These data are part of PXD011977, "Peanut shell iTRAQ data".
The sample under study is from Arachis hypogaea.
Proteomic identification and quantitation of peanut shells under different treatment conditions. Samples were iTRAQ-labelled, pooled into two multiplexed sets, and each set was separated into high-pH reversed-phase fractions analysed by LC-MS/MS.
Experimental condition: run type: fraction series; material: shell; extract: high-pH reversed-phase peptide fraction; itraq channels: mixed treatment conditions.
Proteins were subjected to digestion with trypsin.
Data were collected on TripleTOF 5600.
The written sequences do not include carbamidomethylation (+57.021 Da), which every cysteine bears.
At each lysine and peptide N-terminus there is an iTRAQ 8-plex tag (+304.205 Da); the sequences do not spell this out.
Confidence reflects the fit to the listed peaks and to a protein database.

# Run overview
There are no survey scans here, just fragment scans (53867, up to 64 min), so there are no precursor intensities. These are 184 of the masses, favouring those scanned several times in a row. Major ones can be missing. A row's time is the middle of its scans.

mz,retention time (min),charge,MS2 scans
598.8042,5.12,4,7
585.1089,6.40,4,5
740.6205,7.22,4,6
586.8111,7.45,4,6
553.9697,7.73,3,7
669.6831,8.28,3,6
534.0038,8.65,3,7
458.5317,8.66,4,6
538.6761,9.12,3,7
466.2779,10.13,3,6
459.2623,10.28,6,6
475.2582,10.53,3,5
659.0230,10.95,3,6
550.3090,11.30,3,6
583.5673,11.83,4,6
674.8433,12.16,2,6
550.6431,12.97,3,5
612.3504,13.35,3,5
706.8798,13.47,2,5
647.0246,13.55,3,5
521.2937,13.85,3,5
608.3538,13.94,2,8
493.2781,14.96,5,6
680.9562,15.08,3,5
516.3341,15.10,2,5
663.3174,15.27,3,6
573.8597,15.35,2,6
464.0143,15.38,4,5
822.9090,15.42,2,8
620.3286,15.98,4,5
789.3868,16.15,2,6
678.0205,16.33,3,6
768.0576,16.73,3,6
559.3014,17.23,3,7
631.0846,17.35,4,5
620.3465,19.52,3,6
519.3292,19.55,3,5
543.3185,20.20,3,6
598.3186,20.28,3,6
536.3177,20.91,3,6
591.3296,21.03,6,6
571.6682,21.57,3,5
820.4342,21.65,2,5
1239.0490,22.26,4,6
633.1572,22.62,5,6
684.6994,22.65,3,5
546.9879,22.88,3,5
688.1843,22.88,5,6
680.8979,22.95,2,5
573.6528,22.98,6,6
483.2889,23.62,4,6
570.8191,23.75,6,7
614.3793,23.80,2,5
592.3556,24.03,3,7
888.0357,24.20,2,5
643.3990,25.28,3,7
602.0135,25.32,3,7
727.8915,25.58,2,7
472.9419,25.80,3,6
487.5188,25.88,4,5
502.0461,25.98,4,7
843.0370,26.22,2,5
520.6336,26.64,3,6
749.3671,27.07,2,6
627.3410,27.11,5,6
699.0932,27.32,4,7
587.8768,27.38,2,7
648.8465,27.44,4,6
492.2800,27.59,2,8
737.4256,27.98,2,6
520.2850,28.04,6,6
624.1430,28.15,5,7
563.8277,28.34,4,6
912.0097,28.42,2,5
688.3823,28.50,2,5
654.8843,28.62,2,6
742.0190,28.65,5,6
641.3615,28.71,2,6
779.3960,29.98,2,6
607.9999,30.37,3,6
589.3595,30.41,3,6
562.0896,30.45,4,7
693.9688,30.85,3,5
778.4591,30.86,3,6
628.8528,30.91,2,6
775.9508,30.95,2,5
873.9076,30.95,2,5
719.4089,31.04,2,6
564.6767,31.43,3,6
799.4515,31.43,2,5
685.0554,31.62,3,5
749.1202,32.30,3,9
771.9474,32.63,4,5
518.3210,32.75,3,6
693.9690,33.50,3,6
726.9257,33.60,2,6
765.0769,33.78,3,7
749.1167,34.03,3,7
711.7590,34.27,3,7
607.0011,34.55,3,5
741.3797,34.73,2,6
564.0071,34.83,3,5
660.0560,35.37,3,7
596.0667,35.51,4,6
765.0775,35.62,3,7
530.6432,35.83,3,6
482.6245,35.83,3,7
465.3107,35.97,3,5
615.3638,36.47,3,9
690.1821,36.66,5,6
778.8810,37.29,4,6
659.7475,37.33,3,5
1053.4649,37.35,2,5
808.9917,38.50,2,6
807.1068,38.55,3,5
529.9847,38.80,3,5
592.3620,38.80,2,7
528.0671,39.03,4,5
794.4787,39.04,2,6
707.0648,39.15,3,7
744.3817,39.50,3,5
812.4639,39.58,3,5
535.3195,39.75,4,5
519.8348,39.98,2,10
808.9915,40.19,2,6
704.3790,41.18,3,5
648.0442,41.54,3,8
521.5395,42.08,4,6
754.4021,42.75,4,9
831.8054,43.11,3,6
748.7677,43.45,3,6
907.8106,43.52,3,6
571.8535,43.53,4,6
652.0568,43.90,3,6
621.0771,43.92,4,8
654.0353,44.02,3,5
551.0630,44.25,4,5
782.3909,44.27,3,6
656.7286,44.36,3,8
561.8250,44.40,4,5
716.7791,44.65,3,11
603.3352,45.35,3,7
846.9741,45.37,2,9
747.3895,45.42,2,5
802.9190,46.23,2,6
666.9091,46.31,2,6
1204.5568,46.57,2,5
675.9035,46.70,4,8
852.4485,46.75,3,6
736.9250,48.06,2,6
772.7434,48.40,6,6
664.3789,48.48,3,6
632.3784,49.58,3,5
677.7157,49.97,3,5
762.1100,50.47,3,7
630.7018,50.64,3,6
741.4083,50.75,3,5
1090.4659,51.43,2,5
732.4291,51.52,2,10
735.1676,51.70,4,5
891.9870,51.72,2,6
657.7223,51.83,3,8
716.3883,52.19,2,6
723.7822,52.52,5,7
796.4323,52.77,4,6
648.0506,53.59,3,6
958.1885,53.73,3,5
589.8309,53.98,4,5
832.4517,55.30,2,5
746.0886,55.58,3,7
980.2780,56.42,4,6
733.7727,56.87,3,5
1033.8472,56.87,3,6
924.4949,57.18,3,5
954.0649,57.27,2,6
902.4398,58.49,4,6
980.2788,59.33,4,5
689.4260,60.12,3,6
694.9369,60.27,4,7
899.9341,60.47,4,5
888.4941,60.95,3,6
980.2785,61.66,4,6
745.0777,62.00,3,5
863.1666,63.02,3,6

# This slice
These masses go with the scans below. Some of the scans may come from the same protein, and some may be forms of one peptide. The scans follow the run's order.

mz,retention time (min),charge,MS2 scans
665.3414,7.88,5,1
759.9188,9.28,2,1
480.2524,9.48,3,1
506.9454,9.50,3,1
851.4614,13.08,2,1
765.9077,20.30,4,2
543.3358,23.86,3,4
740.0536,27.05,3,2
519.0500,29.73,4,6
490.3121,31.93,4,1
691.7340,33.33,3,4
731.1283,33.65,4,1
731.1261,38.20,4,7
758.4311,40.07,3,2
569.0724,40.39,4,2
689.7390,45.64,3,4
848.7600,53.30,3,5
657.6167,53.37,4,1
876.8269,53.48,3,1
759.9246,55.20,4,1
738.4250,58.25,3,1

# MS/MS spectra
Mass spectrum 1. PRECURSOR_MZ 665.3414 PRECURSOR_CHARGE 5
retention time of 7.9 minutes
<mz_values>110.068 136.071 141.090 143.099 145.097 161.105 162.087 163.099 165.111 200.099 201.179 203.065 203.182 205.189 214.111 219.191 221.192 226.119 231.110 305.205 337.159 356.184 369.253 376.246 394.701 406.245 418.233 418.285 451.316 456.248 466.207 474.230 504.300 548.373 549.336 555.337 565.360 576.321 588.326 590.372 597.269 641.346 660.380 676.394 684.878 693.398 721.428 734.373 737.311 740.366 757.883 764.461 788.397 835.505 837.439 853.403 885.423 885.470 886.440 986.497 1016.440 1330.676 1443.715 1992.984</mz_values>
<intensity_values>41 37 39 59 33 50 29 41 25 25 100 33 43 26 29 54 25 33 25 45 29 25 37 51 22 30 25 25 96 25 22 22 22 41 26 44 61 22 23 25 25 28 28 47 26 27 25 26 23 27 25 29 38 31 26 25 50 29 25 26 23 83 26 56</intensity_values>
Sequence: AQTSQTVGGHDGAASEGQSDSIVAAQNK (probable, 90%)
Identified fragments:
376.25 b1
451.32 y1
504.30 b2
565.36 y2
588.33 b3-NH3
676.39 y3-NH3
757.88 b13 2+
764.46 y4
835.51 y5
1443.72 b12

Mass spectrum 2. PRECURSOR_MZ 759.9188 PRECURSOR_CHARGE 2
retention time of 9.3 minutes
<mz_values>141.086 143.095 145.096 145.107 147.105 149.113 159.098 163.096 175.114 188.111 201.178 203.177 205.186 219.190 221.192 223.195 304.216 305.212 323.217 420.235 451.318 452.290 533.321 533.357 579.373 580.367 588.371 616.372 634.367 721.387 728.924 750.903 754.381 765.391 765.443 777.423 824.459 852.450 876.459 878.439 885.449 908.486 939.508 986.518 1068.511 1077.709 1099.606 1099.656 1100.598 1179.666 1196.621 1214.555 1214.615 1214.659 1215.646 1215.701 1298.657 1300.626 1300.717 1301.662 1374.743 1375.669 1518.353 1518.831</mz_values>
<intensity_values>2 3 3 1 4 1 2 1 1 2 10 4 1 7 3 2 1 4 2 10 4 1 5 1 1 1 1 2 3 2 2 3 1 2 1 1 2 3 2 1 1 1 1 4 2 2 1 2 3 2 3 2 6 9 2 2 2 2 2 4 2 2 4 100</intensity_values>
Sequence: DLTMSSEK (secure, 99%)
Identified fragments:
305.21 tag ion
420.24 b1
451.32 y1
533.32 b2
580.37 y2
616.37 b3-H2O
634.37 b3
750.90 precursor-H2O 2+
852.45 b5
885.45 y5
986.52 y6
1068.51 b7
1099.61 y7
1518.83 precursor

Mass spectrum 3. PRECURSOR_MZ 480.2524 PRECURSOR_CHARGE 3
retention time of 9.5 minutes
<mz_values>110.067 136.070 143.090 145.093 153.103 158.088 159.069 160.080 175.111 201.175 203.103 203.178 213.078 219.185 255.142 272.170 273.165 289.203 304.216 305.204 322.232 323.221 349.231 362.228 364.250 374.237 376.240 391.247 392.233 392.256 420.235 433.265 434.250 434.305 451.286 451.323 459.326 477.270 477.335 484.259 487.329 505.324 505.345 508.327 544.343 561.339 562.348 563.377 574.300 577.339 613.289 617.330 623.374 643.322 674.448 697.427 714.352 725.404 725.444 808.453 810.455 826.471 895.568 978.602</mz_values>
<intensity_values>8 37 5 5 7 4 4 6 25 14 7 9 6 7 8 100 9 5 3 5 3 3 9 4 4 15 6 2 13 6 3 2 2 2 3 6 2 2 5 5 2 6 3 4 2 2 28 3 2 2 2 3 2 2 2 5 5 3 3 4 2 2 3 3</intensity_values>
Sequence: SLGYTEPDPR (probable, 95%)
Identified fragments:
255.14 y2-NH3
272.17 y2
364.25 a1
477.34 a2
484.26 y4
505.32 b2
544.34 b3-H2O
562.35 b3
613.29 y5
714.35 y6
725.40 b4
808.45 b5-H2O
826.47 b5

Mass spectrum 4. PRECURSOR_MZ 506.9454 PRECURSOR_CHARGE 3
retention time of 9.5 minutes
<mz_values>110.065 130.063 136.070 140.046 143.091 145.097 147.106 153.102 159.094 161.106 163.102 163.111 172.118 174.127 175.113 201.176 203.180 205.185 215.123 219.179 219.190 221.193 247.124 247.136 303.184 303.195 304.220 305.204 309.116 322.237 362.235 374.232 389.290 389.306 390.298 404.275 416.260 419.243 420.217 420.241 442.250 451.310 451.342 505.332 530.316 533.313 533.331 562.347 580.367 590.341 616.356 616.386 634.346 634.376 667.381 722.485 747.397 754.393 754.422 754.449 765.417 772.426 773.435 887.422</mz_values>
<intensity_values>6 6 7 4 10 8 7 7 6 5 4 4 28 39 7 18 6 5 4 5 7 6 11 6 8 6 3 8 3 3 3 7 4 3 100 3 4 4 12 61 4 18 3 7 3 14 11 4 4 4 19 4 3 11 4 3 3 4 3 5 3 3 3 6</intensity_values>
Same neutral mass as scan 2, at another charge and at about the same time. The peaks in common include that scan's b1, b2, b3, y1 and y2.
Sequence: DLTMSSEK (secure, 99%)
Identified fragments:
420.24 b1
451.31 y1
505.33 a2
533.33 b2
562.35 y2-H2O
580.37 y2
616.36 b3-H2O
634.38 b3
667.38 y3
747.40 b4-H2O
754.42 y4
765.42 b4

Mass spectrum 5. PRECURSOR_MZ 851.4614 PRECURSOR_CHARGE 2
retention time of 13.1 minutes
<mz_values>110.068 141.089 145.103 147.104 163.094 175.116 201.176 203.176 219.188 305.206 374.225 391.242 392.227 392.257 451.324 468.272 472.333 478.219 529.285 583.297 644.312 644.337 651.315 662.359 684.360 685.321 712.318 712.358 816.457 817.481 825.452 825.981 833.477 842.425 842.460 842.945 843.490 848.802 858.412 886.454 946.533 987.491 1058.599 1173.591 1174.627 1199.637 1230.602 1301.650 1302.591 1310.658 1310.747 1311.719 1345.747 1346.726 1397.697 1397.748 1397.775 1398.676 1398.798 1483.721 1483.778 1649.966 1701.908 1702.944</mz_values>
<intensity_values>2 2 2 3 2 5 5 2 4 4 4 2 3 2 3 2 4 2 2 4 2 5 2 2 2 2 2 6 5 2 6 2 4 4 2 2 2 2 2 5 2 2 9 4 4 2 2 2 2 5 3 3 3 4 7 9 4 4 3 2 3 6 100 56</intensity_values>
Sequence: SHDLESQEALLR (secure, 99%)
Identified fragments:
175.12 y1
472.33 y4
644.34 b3
651.32 b9 2+
816.46 y7
842.46 precursor-H2O 2+
842.95 precursor-NH3 2+
886.45 b5
1058.60 y9
1173.59 y10
1230.60 b8
1301.65 b9
1310.66 y11
1397.70 b10-NH3
1701.91 precursor

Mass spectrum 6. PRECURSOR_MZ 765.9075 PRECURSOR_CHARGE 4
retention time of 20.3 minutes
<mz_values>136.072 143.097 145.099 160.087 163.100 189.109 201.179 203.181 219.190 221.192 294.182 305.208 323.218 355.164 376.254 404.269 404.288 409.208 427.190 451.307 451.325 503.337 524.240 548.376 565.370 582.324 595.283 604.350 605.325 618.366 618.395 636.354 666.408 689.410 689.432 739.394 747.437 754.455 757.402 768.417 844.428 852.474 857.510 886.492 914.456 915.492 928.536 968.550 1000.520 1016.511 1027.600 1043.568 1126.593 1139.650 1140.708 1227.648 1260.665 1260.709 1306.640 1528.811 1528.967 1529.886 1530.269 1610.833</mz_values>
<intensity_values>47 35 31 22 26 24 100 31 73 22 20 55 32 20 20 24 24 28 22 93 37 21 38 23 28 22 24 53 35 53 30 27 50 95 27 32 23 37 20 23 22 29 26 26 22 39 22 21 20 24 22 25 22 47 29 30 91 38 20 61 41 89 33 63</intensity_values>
Sequence: VVDAPAADTTADQQLPPVDDATNK (secure, 99%)
Identified fragments:
294.18 PPV internal
355.16 DAPA internal
404.29 b1
409.21 PPVD internal
451.33 y1
524.24 PPVDD internal
565.37 y2
582.32 y8 2+
618.37 b3
666.41 y3
689.41 b4
852.47 y5
857.51 b6
928.54 b7
1000.52 y16-H2O 2+
1043.57 b8
1126.59 b9-H2O
1227.65 b10-H2O
1260.67 y9

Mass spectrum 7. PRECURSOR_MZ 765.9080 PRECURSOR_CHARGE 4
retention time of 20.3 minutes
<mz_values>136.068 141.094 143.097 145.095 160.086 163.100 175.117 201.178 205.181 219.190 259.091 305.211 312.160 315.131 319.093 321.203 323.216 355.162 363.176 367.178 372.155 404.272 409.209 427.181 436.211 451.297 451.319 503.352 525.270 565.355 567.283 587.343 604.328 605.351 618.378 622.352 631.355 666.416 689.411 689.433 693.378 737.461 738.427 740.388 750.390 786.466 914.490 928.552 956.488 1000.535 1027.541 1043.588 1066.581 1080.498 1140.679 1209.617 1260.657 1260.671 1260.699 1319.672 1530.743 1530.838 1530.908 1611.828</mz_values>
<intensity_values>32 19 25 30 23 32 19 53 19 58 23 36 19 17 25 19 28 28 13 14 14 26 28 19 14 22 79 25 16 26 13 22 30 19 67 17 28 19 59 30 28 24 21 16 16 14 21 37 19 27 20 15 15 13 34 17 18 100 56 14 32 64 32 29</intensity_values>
Same precursor as scan 6 and at about the same time. Recurring here: that scan's b3, b4, b7, y1, y3 and y9.
Sequence: VVDAPAADTTADQQLPPVDDATNK (probable, 90%)
Identified fragments:
305.21 tag ion
315.13 ADQ internal
355.16 DAPA internal
409.21 PPVD internal
427.18 PVDD internal
451.32 y1
503.35 b2
525.27 y7-NH3 2+
565.36 y2
618.38 b3
666.42 y3
689.41 b4
786.47 b5
928.55 b7
1000.54 y16-H2O 2+
1066.58 y7
1260.67 y9

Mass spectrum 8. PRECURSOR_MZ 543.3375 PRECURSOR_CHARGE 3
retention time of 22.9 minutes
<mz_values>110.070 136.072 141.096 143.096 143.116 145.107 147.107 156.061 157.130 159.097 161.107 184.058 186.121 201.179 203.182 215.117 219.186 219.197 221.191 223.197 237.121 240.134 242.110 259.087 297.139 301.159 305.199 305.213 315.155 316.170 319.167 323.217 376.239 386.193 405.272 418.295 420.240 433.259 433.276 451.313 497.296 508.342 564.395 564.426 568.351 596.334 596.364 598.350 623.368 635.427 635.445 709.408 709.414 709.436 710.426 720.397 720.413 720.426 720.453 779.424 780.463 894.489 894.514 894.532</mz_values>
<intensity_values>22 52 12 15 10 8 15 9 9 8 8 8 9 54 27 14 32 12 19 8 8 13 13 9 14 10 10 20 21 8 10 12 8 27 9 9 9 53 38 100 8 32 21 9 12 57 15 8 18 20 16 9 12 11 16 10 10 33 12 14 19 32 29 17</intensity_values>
Sequence: QYLANVALK (secure, 99%)
Identified fragments:
305.21 tag ion
405.27 a1
433.28 b1
451.31 y1
564.40 y2
596.33 b2
635.45 y3
709.41 b3
780.46 b4
894.49 b5

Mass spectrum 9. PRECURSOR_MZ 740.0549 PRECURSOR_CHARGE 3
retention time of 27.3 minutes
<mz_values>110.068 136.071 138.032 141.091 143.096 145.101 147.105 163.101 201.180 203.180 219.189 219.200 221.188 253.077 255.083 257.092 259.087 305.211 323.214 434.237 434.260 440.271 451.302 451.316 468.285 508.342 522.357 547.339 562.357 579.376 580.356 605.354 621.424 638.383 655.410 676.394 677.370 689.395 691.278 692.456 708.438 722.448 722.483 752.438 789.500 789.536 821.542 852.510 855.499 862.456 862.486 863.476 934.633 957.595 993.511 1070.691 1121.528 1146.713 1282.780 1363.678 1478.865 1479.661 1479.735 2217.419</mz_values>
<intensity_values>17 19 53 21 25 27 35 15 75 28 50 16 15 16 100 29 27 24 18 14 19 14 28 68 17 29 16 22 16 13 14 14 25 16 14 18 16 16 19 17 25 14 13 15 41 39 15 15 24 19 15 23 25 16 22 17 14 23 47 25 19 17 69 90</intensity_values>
Sequence: ELEADMQNQFEQK (probable, 90%)
Identified fragments:
305.21 tag ion
434.26 b1
451.32 y1
547.34 b2
562.36 y2-NH3
579.38 y2
676.39 b3
855.50 y4
862.46 b5
1121.53 b7
Probably mixed in: YGIKPDLVSLAK [z=3] - y2 522.36, b3 638.38, y5 821.54, y6 934.63, b4 1070.69, y8 1146.71

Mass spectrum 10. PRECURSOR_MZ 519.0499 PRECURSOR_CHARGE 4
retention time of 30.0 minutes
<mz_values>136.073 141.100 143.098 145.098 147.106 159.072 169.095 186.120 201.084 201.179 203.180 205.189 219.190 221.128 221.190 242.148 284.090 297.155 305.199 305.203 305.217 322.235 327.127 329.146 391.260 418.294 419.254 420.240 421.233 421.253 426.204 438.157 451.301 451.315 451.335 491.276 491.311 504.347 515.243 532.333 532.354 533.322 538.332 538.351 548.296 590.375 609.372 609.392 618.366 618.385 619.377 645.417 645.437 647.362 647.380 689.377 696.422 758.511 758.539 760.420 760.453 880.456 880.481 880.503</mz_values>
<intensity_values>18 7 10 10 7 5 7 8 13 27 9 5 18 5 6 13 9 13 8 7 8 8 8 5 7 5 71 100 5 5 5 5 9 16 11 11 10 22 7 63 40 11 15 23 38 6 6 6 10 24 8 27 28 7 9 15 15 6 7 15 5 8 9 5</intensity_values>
Sequence: NLILQGDATFSASK (secure, 99%)
Identified fragments:
305.20 y3 2+
391.26 a1
419.25 b1
451.32 y1
504.35 a2
532.33 b2
538.35 y2
609.39 y3
645.42 b3
696.42 y4
758.51 b4

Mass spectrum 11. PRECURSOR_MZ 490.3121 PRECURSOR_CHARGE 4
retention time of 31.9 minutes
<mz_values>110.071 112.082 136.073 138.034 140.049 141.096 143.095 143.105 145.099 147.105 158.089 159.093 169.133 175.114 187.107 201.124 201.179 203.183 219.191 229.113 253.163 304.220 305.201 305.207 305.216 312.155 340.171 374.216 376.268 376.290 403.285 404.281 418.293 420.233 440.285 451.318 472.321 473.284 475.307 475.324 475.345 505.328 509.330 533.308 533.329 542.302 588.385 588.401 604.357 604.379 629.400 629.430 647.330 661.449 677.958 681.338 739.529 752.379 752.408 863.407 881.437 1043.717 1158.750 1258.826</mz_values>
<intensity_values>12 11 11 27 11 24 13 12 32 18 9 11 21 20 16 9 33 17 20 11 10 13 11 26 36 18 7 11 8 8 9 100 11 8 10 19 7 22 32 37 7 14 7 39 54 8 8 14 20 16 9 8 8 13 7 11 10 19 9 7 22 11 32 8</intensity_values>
Sequence: VEAPVDLLRPIK (probable, 85%)
Identified fragments:
312.16 PVD internal
376.29 a1
404.28 b1
451.32 y1
505.33 a2
533.33 b2
604.36 b3
661.45 y3
1043.72 y6
1158.75 y7

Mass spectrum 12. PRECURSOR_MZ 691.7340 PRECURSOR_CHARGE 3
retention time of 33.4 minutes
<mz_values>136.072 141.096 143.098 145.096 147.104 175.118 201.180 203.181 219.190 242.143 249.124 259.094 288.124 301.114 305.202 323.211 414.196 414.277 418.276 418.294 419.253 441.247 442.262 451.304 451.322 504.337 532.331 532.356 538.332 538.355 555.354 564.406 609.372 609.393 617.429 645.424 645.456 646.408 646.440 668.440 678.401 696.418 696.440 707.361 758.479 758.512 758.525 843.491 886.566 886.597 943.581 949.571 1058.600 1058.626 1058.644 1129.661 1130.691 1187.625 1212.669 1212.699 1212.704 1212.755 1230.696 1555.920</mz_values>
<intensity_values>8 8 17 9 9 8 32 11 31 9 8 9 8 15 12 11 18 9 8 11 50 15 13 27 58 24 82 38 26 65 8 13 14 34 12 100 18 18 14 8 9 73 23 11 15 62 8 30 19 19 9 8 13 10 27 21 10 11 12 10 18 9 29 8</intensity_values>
The same neutral mass as scan 10, at another charge, but 3 min later. Shared peaks include that scan's b2, b3, b4, y1, y2, y3, y3 2+ and y4.
Sequence: NLILQGDATFSASK (secure, 99%)
Identified fragments:
249.12 TF internal
301.11 QGD internal
305.20 y3 2+
414.20 LQGD internal
419.25 b1
451.32 y1
504.34 a2
532.33 b2
538.36 y2
609.39 y3
617.43 a3
645.42 b3
678.40 y4-H2O
696.42 y4
758.51 b4
843.49 y5
886.57 b5
943.58 b6
1058.63 b7
1129.66 b8
1187.63 y9
1212.70 b9-H2O
1230.70 b9

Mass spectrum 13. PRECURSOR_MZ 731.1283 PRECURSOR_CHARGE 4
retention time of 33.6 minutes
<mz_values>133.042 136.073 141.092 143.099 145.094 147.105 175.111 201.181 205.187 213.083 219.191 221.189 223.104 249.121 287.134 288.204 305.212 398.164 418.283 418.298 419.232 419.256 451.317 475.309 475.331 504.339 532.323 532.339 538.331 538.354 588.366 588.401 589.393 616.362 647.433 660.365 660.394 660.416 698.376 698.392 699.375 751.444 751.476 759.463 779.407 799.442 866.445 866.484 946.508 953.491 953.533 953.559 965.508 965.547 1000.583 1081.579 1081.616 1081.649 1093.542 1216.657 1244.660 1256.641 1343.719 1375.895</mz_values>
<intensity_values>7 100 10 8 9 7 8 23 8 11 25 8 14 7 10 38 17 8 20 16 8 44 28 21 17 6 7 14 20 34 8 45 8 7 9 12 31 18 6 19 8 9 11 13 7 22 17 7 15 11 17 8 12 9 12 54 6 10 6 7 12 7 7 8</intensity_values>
Sequence: NLQVTASYPDGQSYQVSYNVDLR (probable, 90%)
Identified fragments:
288.20 y2
305.21 tag ion
419.26 b1
504.34 a2
532.34 b2
660.39 b3
759.46 b4
779.41 y6
866.45 y7
965.51 y8
1000.58 b7-H2O
1093.54 y9
1256.64 y10

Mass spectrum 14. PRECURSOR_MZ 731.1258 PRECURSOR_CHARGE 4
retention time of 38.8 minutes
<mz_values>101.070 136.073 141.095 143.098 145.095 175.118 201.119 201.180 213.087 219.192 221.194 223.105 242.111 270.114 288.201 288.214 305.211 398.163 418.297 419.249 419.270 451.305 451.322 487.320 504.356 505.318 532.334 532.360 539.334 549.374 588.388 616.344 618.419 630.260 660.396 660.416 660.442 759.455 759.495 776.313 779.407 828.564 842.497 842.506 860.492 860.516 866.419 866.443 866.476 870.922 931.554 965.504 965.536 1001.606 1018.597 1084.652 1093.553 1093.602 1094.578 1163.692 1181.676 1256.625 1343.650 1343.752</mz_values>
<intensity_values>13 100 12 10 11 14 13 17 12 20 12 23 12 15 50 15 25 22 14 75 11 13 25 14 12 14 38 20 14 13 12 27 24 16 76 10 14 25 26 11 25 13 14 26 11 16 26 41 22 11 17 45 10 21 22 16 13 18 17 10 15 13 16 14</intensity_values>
Same precursor as scan 13, but 5 min later. Shared peaks include that scan's b3, b4, y2, y6, y7, y8, y9 and y10.
Sequence: NLQVTASYPDGQSYQVSYNVDLR (secure, 99%)
Identified fragments:
101.07 immonium Q
136.07 immonium Y
175.12 y1
213.09 PD internal
288.20 y2
305.21 tag ion
398.16 PDGQ internal
419.25 b1
532.33 b2
616.34 y5
660.40 b3
759.46 b4
779.41 y6
842.51 b5-H2O
860.52 b5
866.44 y7
870.92 y15 2+
931.55 b6
965.50 y8
1018.60 b7
1093.55 y9
1256.63 y10
1343.65 y11

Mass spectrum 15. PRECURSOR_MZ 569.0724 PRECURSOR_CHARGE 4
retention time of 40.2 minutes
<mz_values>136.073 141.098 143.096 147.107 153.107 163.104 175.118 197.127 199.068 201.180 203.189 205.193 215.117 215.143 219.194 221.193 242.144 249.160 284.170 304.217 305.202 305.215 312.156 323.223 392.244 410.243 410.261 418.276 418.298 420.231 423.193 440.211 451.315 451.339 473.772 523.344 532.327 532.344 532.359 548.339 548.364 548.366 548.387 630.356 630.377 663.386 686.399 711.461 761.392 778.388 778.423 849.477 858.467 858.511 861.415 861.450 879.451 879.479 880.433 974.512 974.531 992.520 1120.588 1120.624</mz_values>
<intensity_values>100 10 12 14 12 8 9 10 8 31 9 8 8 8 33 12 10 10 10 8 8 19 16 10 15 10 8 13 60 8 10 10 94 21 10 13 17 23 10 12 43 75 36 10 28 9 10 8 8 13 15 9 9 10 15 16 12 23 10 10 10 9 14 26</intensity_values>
Sequence: INMDTIQIESLYPK (secure, 99%)
Identified fragments:
136.07 immonium Y
418.30 b1
451.32 y1
532.34 b2
548.37 y2
663.39 b3
761.39 b4-NH3
778.39 b4
861.45 b5-H2O
879.45 b5
974.53 b6-H2O
992.52 b6
1120.59 b7

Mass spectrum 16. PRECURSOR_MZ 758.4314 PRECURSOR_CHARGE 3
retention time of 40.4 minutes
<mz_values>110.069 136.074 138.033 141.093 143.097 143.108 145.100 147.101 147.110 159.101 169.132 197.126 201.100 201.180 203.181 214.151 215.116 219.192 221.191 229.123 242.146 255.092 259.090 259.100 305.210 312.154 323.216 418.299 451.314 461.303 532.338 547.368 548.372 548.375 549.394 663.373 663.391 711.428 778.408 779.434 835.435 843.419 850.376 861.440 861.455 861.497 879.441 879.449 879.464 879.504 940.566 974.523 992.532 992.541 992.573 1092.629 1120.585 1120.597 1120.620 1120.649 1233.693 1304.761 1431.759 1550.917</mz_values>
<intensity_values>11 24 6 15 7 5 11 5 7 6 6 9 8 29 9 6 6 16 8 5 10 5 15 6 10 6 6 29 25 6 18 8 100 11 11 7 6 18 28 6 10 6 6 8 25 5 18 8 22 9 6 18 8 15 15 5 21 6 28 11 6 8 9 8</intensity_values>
The same neutral mass as scan 15, at another charge and at about the same time. Shared peaks include that scan's b1, b2, b3, b5, b6, b7, y1 and y2.
Sequence: INMDTIQIESLYPK (secure, 99%)
Identified fragments:
136.07 immonium Y
305.21 tag ion
418.30 b1
451.31 y1
532.34 b2
548.37 y2
663.37 b3
711.43 y3
778.41 b4
861.44 b5-H2O
879.45 b5
974.52 b6-H2O
992.54 b6
1120.60 b7
1233.69 b8
1431.76 b10-H2O

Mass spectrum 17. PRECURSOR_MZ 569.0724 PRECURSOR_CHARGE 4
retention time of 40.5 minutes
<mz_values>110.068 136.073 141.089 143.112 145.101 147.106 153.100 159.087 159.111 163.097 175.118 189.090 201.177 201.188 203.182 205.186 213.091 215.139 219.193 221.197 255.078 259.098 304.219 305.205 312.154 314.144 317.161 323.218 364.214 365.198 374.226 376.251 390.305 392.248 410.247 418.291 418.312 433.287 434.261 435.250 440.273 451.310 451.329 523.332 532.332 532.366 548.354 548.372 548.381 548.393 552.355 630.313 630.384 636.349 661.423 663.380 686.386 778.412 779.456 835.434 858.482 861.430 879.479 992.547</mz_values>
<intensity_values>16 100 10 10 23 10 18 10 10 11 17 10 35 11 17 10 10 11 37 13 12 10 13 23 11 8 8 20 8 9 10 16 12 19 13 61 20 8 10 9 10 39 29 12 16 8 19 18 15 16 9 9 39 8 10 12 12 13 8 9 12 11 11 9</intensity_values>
Same precursor as scan 15 and at about the same time. Shared peaks include scan 15's b1, b2, b3, y1 and y2.
Sequence: INMDTIQIESLYPK (secure, 99%)
Identified fragments:
136.07 immonium Y
390.31 a1
418.29 b1
451.31 y1
532.33 b2
548.37 y2
663.38 b3
778.41 b4
861.43 b5-H2O
992.55 b6

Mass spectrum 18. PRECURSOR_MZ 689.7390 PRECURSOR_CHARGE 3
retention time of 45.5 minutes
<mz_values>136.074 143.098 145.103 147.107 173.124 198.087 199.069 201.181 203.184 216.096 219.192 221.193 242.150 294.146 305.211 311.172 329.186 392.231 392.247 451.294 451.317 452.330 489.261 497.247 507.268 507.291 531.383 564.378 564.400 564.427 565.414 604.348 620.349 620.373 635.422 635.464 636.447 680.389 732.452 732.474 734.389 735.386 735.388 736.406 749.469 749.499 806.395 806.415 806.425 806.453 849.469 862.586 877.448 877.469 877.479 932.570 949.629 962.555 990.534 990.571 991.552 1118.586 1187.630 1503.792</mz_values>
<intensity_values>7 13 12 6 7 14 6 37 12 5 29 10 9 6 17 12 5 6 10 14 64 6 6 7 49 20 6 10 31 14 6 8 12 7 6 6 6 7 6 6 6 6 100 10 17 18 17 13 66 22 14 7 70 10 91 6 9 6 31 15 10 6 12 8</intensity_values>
Sequence: SDIDAALQSLNALK (secure, 99%)
Identified fragments:
305.21 tag ion
392.25 b1
451.32 y1
489.26 b2-H2O
507.27 b2
564.40 y2
620.35 b3
732.45 y4-NH3
735.39 b4
749.47 y4
806.42 b5
877.45 b6
932.57 y6-NH3
990.53 b7
1118.59 b8
1187.63 b9-H2O
1503.79 b12

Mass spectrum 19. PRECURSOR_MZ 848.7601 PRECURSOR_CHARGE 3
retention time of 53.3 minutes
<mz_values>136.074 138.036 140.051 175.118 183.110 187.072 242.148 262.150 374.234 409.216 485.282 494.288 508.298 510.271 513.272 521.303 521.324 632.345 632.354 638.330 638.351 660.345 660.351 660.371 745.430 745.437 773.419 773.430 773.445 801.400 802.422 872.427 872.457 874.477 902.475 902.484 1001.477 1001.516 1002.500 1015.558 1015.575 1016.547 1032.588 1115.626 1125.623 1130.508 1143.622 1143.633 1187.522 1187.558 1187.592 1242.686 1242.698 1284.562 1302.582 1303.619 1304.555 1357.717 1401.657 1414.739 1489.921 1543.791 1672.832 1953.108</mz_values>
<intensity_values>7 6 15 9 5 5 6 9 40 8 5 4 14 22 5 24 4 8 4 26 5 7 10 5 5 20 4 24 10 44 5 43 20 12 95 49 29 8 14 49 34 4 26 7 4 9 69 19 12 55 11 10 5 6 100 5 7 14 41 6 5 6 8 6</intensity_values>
Sequence: no confident match

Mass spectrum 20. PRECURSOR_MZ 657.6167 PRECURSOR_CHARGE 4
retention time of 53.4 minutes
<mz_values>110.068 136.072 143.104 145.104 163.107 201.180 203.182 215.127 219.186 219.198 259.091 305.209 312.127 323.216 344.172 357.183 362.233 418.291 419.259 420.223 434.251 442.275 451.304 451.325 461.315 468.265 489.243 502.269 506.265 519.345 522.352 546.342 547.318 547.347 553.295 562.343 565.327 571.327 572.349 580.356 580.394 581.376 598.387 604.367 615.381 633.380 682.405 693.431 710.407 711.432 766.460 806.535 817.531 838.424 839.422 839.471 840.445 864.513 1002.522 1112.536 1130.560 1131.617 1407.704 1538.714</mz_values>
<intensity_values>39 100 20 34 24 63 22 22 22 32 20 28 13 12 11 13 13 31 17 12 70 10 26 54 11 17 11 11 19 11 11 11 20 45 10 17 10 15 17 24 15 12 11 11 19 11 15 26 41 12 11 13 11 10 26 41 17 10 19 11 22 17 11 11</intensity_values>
Sequence: ELYEYQYNMGLLLIEK (secure, 99%)
Identified fragments:
434.25 b1
451.30 y5-H2O 2+
451.33 y1
519.35 a2
547.35 b2
562.34 y2-H2O
580.36 y2
682.41 a3
710.41 b3
806.54 y4
1002.52 b5
1112.54 b6-H2O
1130.56 b6
1407.70 b8
1538.71 b9

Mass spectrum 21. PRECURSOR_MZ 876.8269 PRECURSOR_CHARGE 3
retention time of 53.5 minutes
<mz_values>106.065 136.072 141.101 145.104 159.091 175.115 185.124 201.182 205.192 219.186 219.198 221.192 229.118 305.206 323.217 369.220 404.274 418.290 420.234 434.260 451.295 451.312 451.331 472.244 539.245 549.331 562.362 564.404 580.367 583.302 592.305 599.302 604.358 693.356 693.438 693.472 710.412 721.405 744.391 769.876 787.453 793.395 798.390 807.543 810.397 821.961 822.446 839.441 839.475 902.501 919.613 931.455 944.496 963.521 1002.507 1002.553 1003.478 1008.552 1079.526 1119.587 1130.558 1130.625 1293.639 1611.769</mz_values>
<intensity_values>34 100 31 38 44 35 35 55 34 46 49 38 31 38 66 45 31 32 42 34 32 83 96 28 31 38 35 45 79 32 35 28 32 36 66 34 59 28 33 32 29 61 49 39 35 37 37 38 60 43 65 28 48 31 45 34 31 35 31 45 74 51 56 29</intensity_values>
Sequence: ELYEYQYNMGLLLIEK as its M+1 isotope (probable, 95%) or ELYEYQYN[Deamidated]MGLLLIEK (outside chance, 5%)
Identified fragments (best match):
434.26 b1
451.31 y1
580.37 y2
693.44 y3
710.41 b3
839.44 b4
919.61 y5
1002.51 b5
1130.56 b6
1293.64 b7

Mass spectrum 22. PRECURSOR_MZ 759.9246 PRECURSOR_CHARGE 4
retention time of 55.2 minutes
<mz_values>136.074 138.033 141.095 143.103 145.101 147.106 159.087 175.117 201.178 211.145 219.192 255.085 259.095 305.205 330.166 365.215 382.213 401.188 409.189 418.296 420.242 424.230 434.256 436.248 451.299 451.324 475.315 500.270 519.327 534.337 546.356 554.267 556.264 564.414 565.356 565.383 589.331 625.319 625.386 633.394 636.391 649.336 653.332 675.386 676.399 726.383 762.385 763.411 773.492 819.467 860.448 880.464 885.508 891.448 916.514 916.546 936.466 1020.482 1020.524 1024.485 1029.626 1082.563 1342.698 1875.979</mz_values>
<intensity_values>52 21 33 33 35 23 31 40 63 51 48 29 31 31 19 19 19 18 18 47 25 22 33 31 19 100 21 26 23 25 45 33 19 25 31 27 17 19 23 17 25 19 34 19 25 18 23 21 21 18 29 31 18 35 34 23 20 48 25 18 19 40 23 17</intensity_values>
Sequence: EVNDEEPLFPAVPILNATFANK (probable, 90%)
Identified fragments:
434.26 b1
451.32 y1
565.36 y2
636.39 y3
762.39 b4
891.45 b5
1020.48 b6

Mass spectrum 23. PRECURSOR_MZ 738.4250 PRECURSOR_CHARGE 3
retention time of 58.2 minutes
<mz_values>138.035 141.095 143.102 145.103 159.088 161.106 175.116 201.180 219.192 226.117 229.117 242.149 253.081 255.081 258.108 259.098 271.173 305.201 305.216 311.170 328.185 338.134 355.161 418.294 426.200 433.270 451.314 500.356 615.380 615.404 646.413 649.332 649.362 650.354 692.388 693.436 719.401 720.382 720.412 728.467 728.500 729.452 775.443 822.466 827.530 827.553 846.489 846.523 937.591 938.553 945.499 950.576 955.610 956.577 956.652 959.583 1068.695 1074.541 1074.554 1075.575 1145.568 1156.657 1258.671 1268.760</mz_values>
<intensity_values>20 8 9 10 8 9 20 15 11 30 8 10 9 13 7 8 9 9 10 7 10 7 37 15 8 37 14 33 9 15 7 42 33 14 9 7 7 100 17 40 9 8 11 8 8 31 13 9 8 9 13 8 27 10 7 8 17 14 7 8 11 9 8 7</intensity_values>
Sequence: QTDAPQEALQVLDIVLR (secure, 99%)
Identified fragments:
175.12 y1
271.17 y2-NH3
328.19 VLD internal
355.16 PQE internal
426.20 APQE internal
433.27 b1
500.36 y4
615.38 y5
692.39 a4
720.38 b4
728.47 y6
827.53 y7
937.59 y8-H2O
938.55 y8-NH3
945.50 b6
955.61 y8
1068.70 y9
1074.54 b7
1145.57 b8
1258.67 b9
1268.76 y11

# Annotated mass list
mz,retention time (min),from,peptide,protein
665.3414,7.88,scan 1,AQTSQTVGGHDGAASEGQSDSIVAAQNK,Nuclear matrix constituent protein 1-like protein (A0A444WP11)
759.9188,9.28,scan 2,DLTMSSEK,glycine--tRNA ligase (A0A445D9W9)
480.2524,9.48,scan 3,SLGYTEPDPR,Homoserine dehydrogenase (A0A444Z2C7)
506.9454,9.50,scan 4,DLTMSSEK,glycine--tRNA ligase (A0A445D9W9)
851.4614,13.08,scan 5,SHDLESQEALLR,Nuclear matrix constituent protein 1-like protein (A0A444WP11)
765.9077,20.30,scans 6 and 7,VVDAPAADTTADQQLPPVDDATNK,NAC-A/B domain-containing protein (A0A444X4F5)
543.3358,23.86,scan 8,QYLANVALK,Protein argonaute (A0A445D151)
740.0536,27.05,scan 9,ELEADMQNQFEQK,Nuclear matrix constituent protein 1-like protein (A0A444WP11)
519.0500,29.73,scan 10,NLILQGDATFSASK,Alpha-methyl-mannoside-specific lectin (Q70DJ5)
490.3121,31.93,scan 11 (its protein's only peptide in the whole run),VEAPVDLLRPIK,PDZ domain-containing protein (A0A445B354) (rests on one peptide)
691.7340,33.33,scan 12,NLILQGDATFSASK,Alpha-methyl-mannoside-specific lectin (Q70DJ5)
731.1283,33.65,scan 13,NLQVTASYPDGQSYQVSYNVDLR,Alpha-methyl-mannoside-specific lectin (Q70DJ5)
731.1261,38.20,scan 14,NLQVTASYPDGQSYQVSYNVDLR,Alpha-methyl-mannoside-specific lectin (Q70DJ5)
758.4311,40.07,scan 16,INMDTIQIESLYPK,Homoserine dehydrogenase (A0A444Z2C7)
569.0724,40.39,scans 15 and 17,INMDTIQIESLYPK,Homoserine dehydrogenase (A0A444Z2C7)
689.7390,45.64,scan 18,SDIDAALQSLNALK,glycine--tRNA ligase (A0A445D9W9)
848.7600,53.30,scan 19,unassigned,-
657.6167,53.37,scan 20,ELYEYQYNMGLLLIEK,Nuclear matrix constituent protein 1-like protein (A0A444WP11)
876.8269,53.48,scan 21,ELYEYQYNMGLLLIEK as its M+1 isotope,Nuclear matrix constituent protein 1-like protein (A0A444WP11)
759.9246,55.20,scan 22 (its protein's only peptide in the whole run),EVNDEEPLFPAVPILNATFANK,Protein root UVB sensitive (A0A444WV66) (rests on one peptide)
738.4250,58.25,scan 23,QTDAPQEALQVLDIVLR,Protein argonaute (A0A445D151)

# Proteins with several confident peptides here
- Scans 1, 5, 9, 20 and 21: 4 peptides of Nuclear matrix constituent protein 1-like protein (Ahy_Scaffold8g108475, A0A444WP11). These scans cover residues 66-81, 201-212, 621-633 and 993-1020 of its 1192 residues.
- Scans 2, 4 and 18: 2 peptides of glycine--tRNA ligase (Ahy_A04g017085, A0A445D9W9). These scans cover residues 72-85 and 219-226 of its 469 residues.
- Scans 3, 15, 16 and 17: 2 peptides of Homoserine dehydrogenase (Ahy_B05g076004, A0A444Z2C7). These scans cover residues 214-223 and 246-259 of its 385 residues.
- Scans 8 and 23: 2 peptides of Protein argonaute (Ahy_A05g022602, A0A445D151). These scans cover residues 320-336 and 727-735 of its 1057 residues.
- Scans 10, 12, 13 and 14: 2 peptides of Alpha-methyl-mannoside-specific lectin (Q70DJ5). These scans cover residues 44-57 and 210-232 of its 280 residues.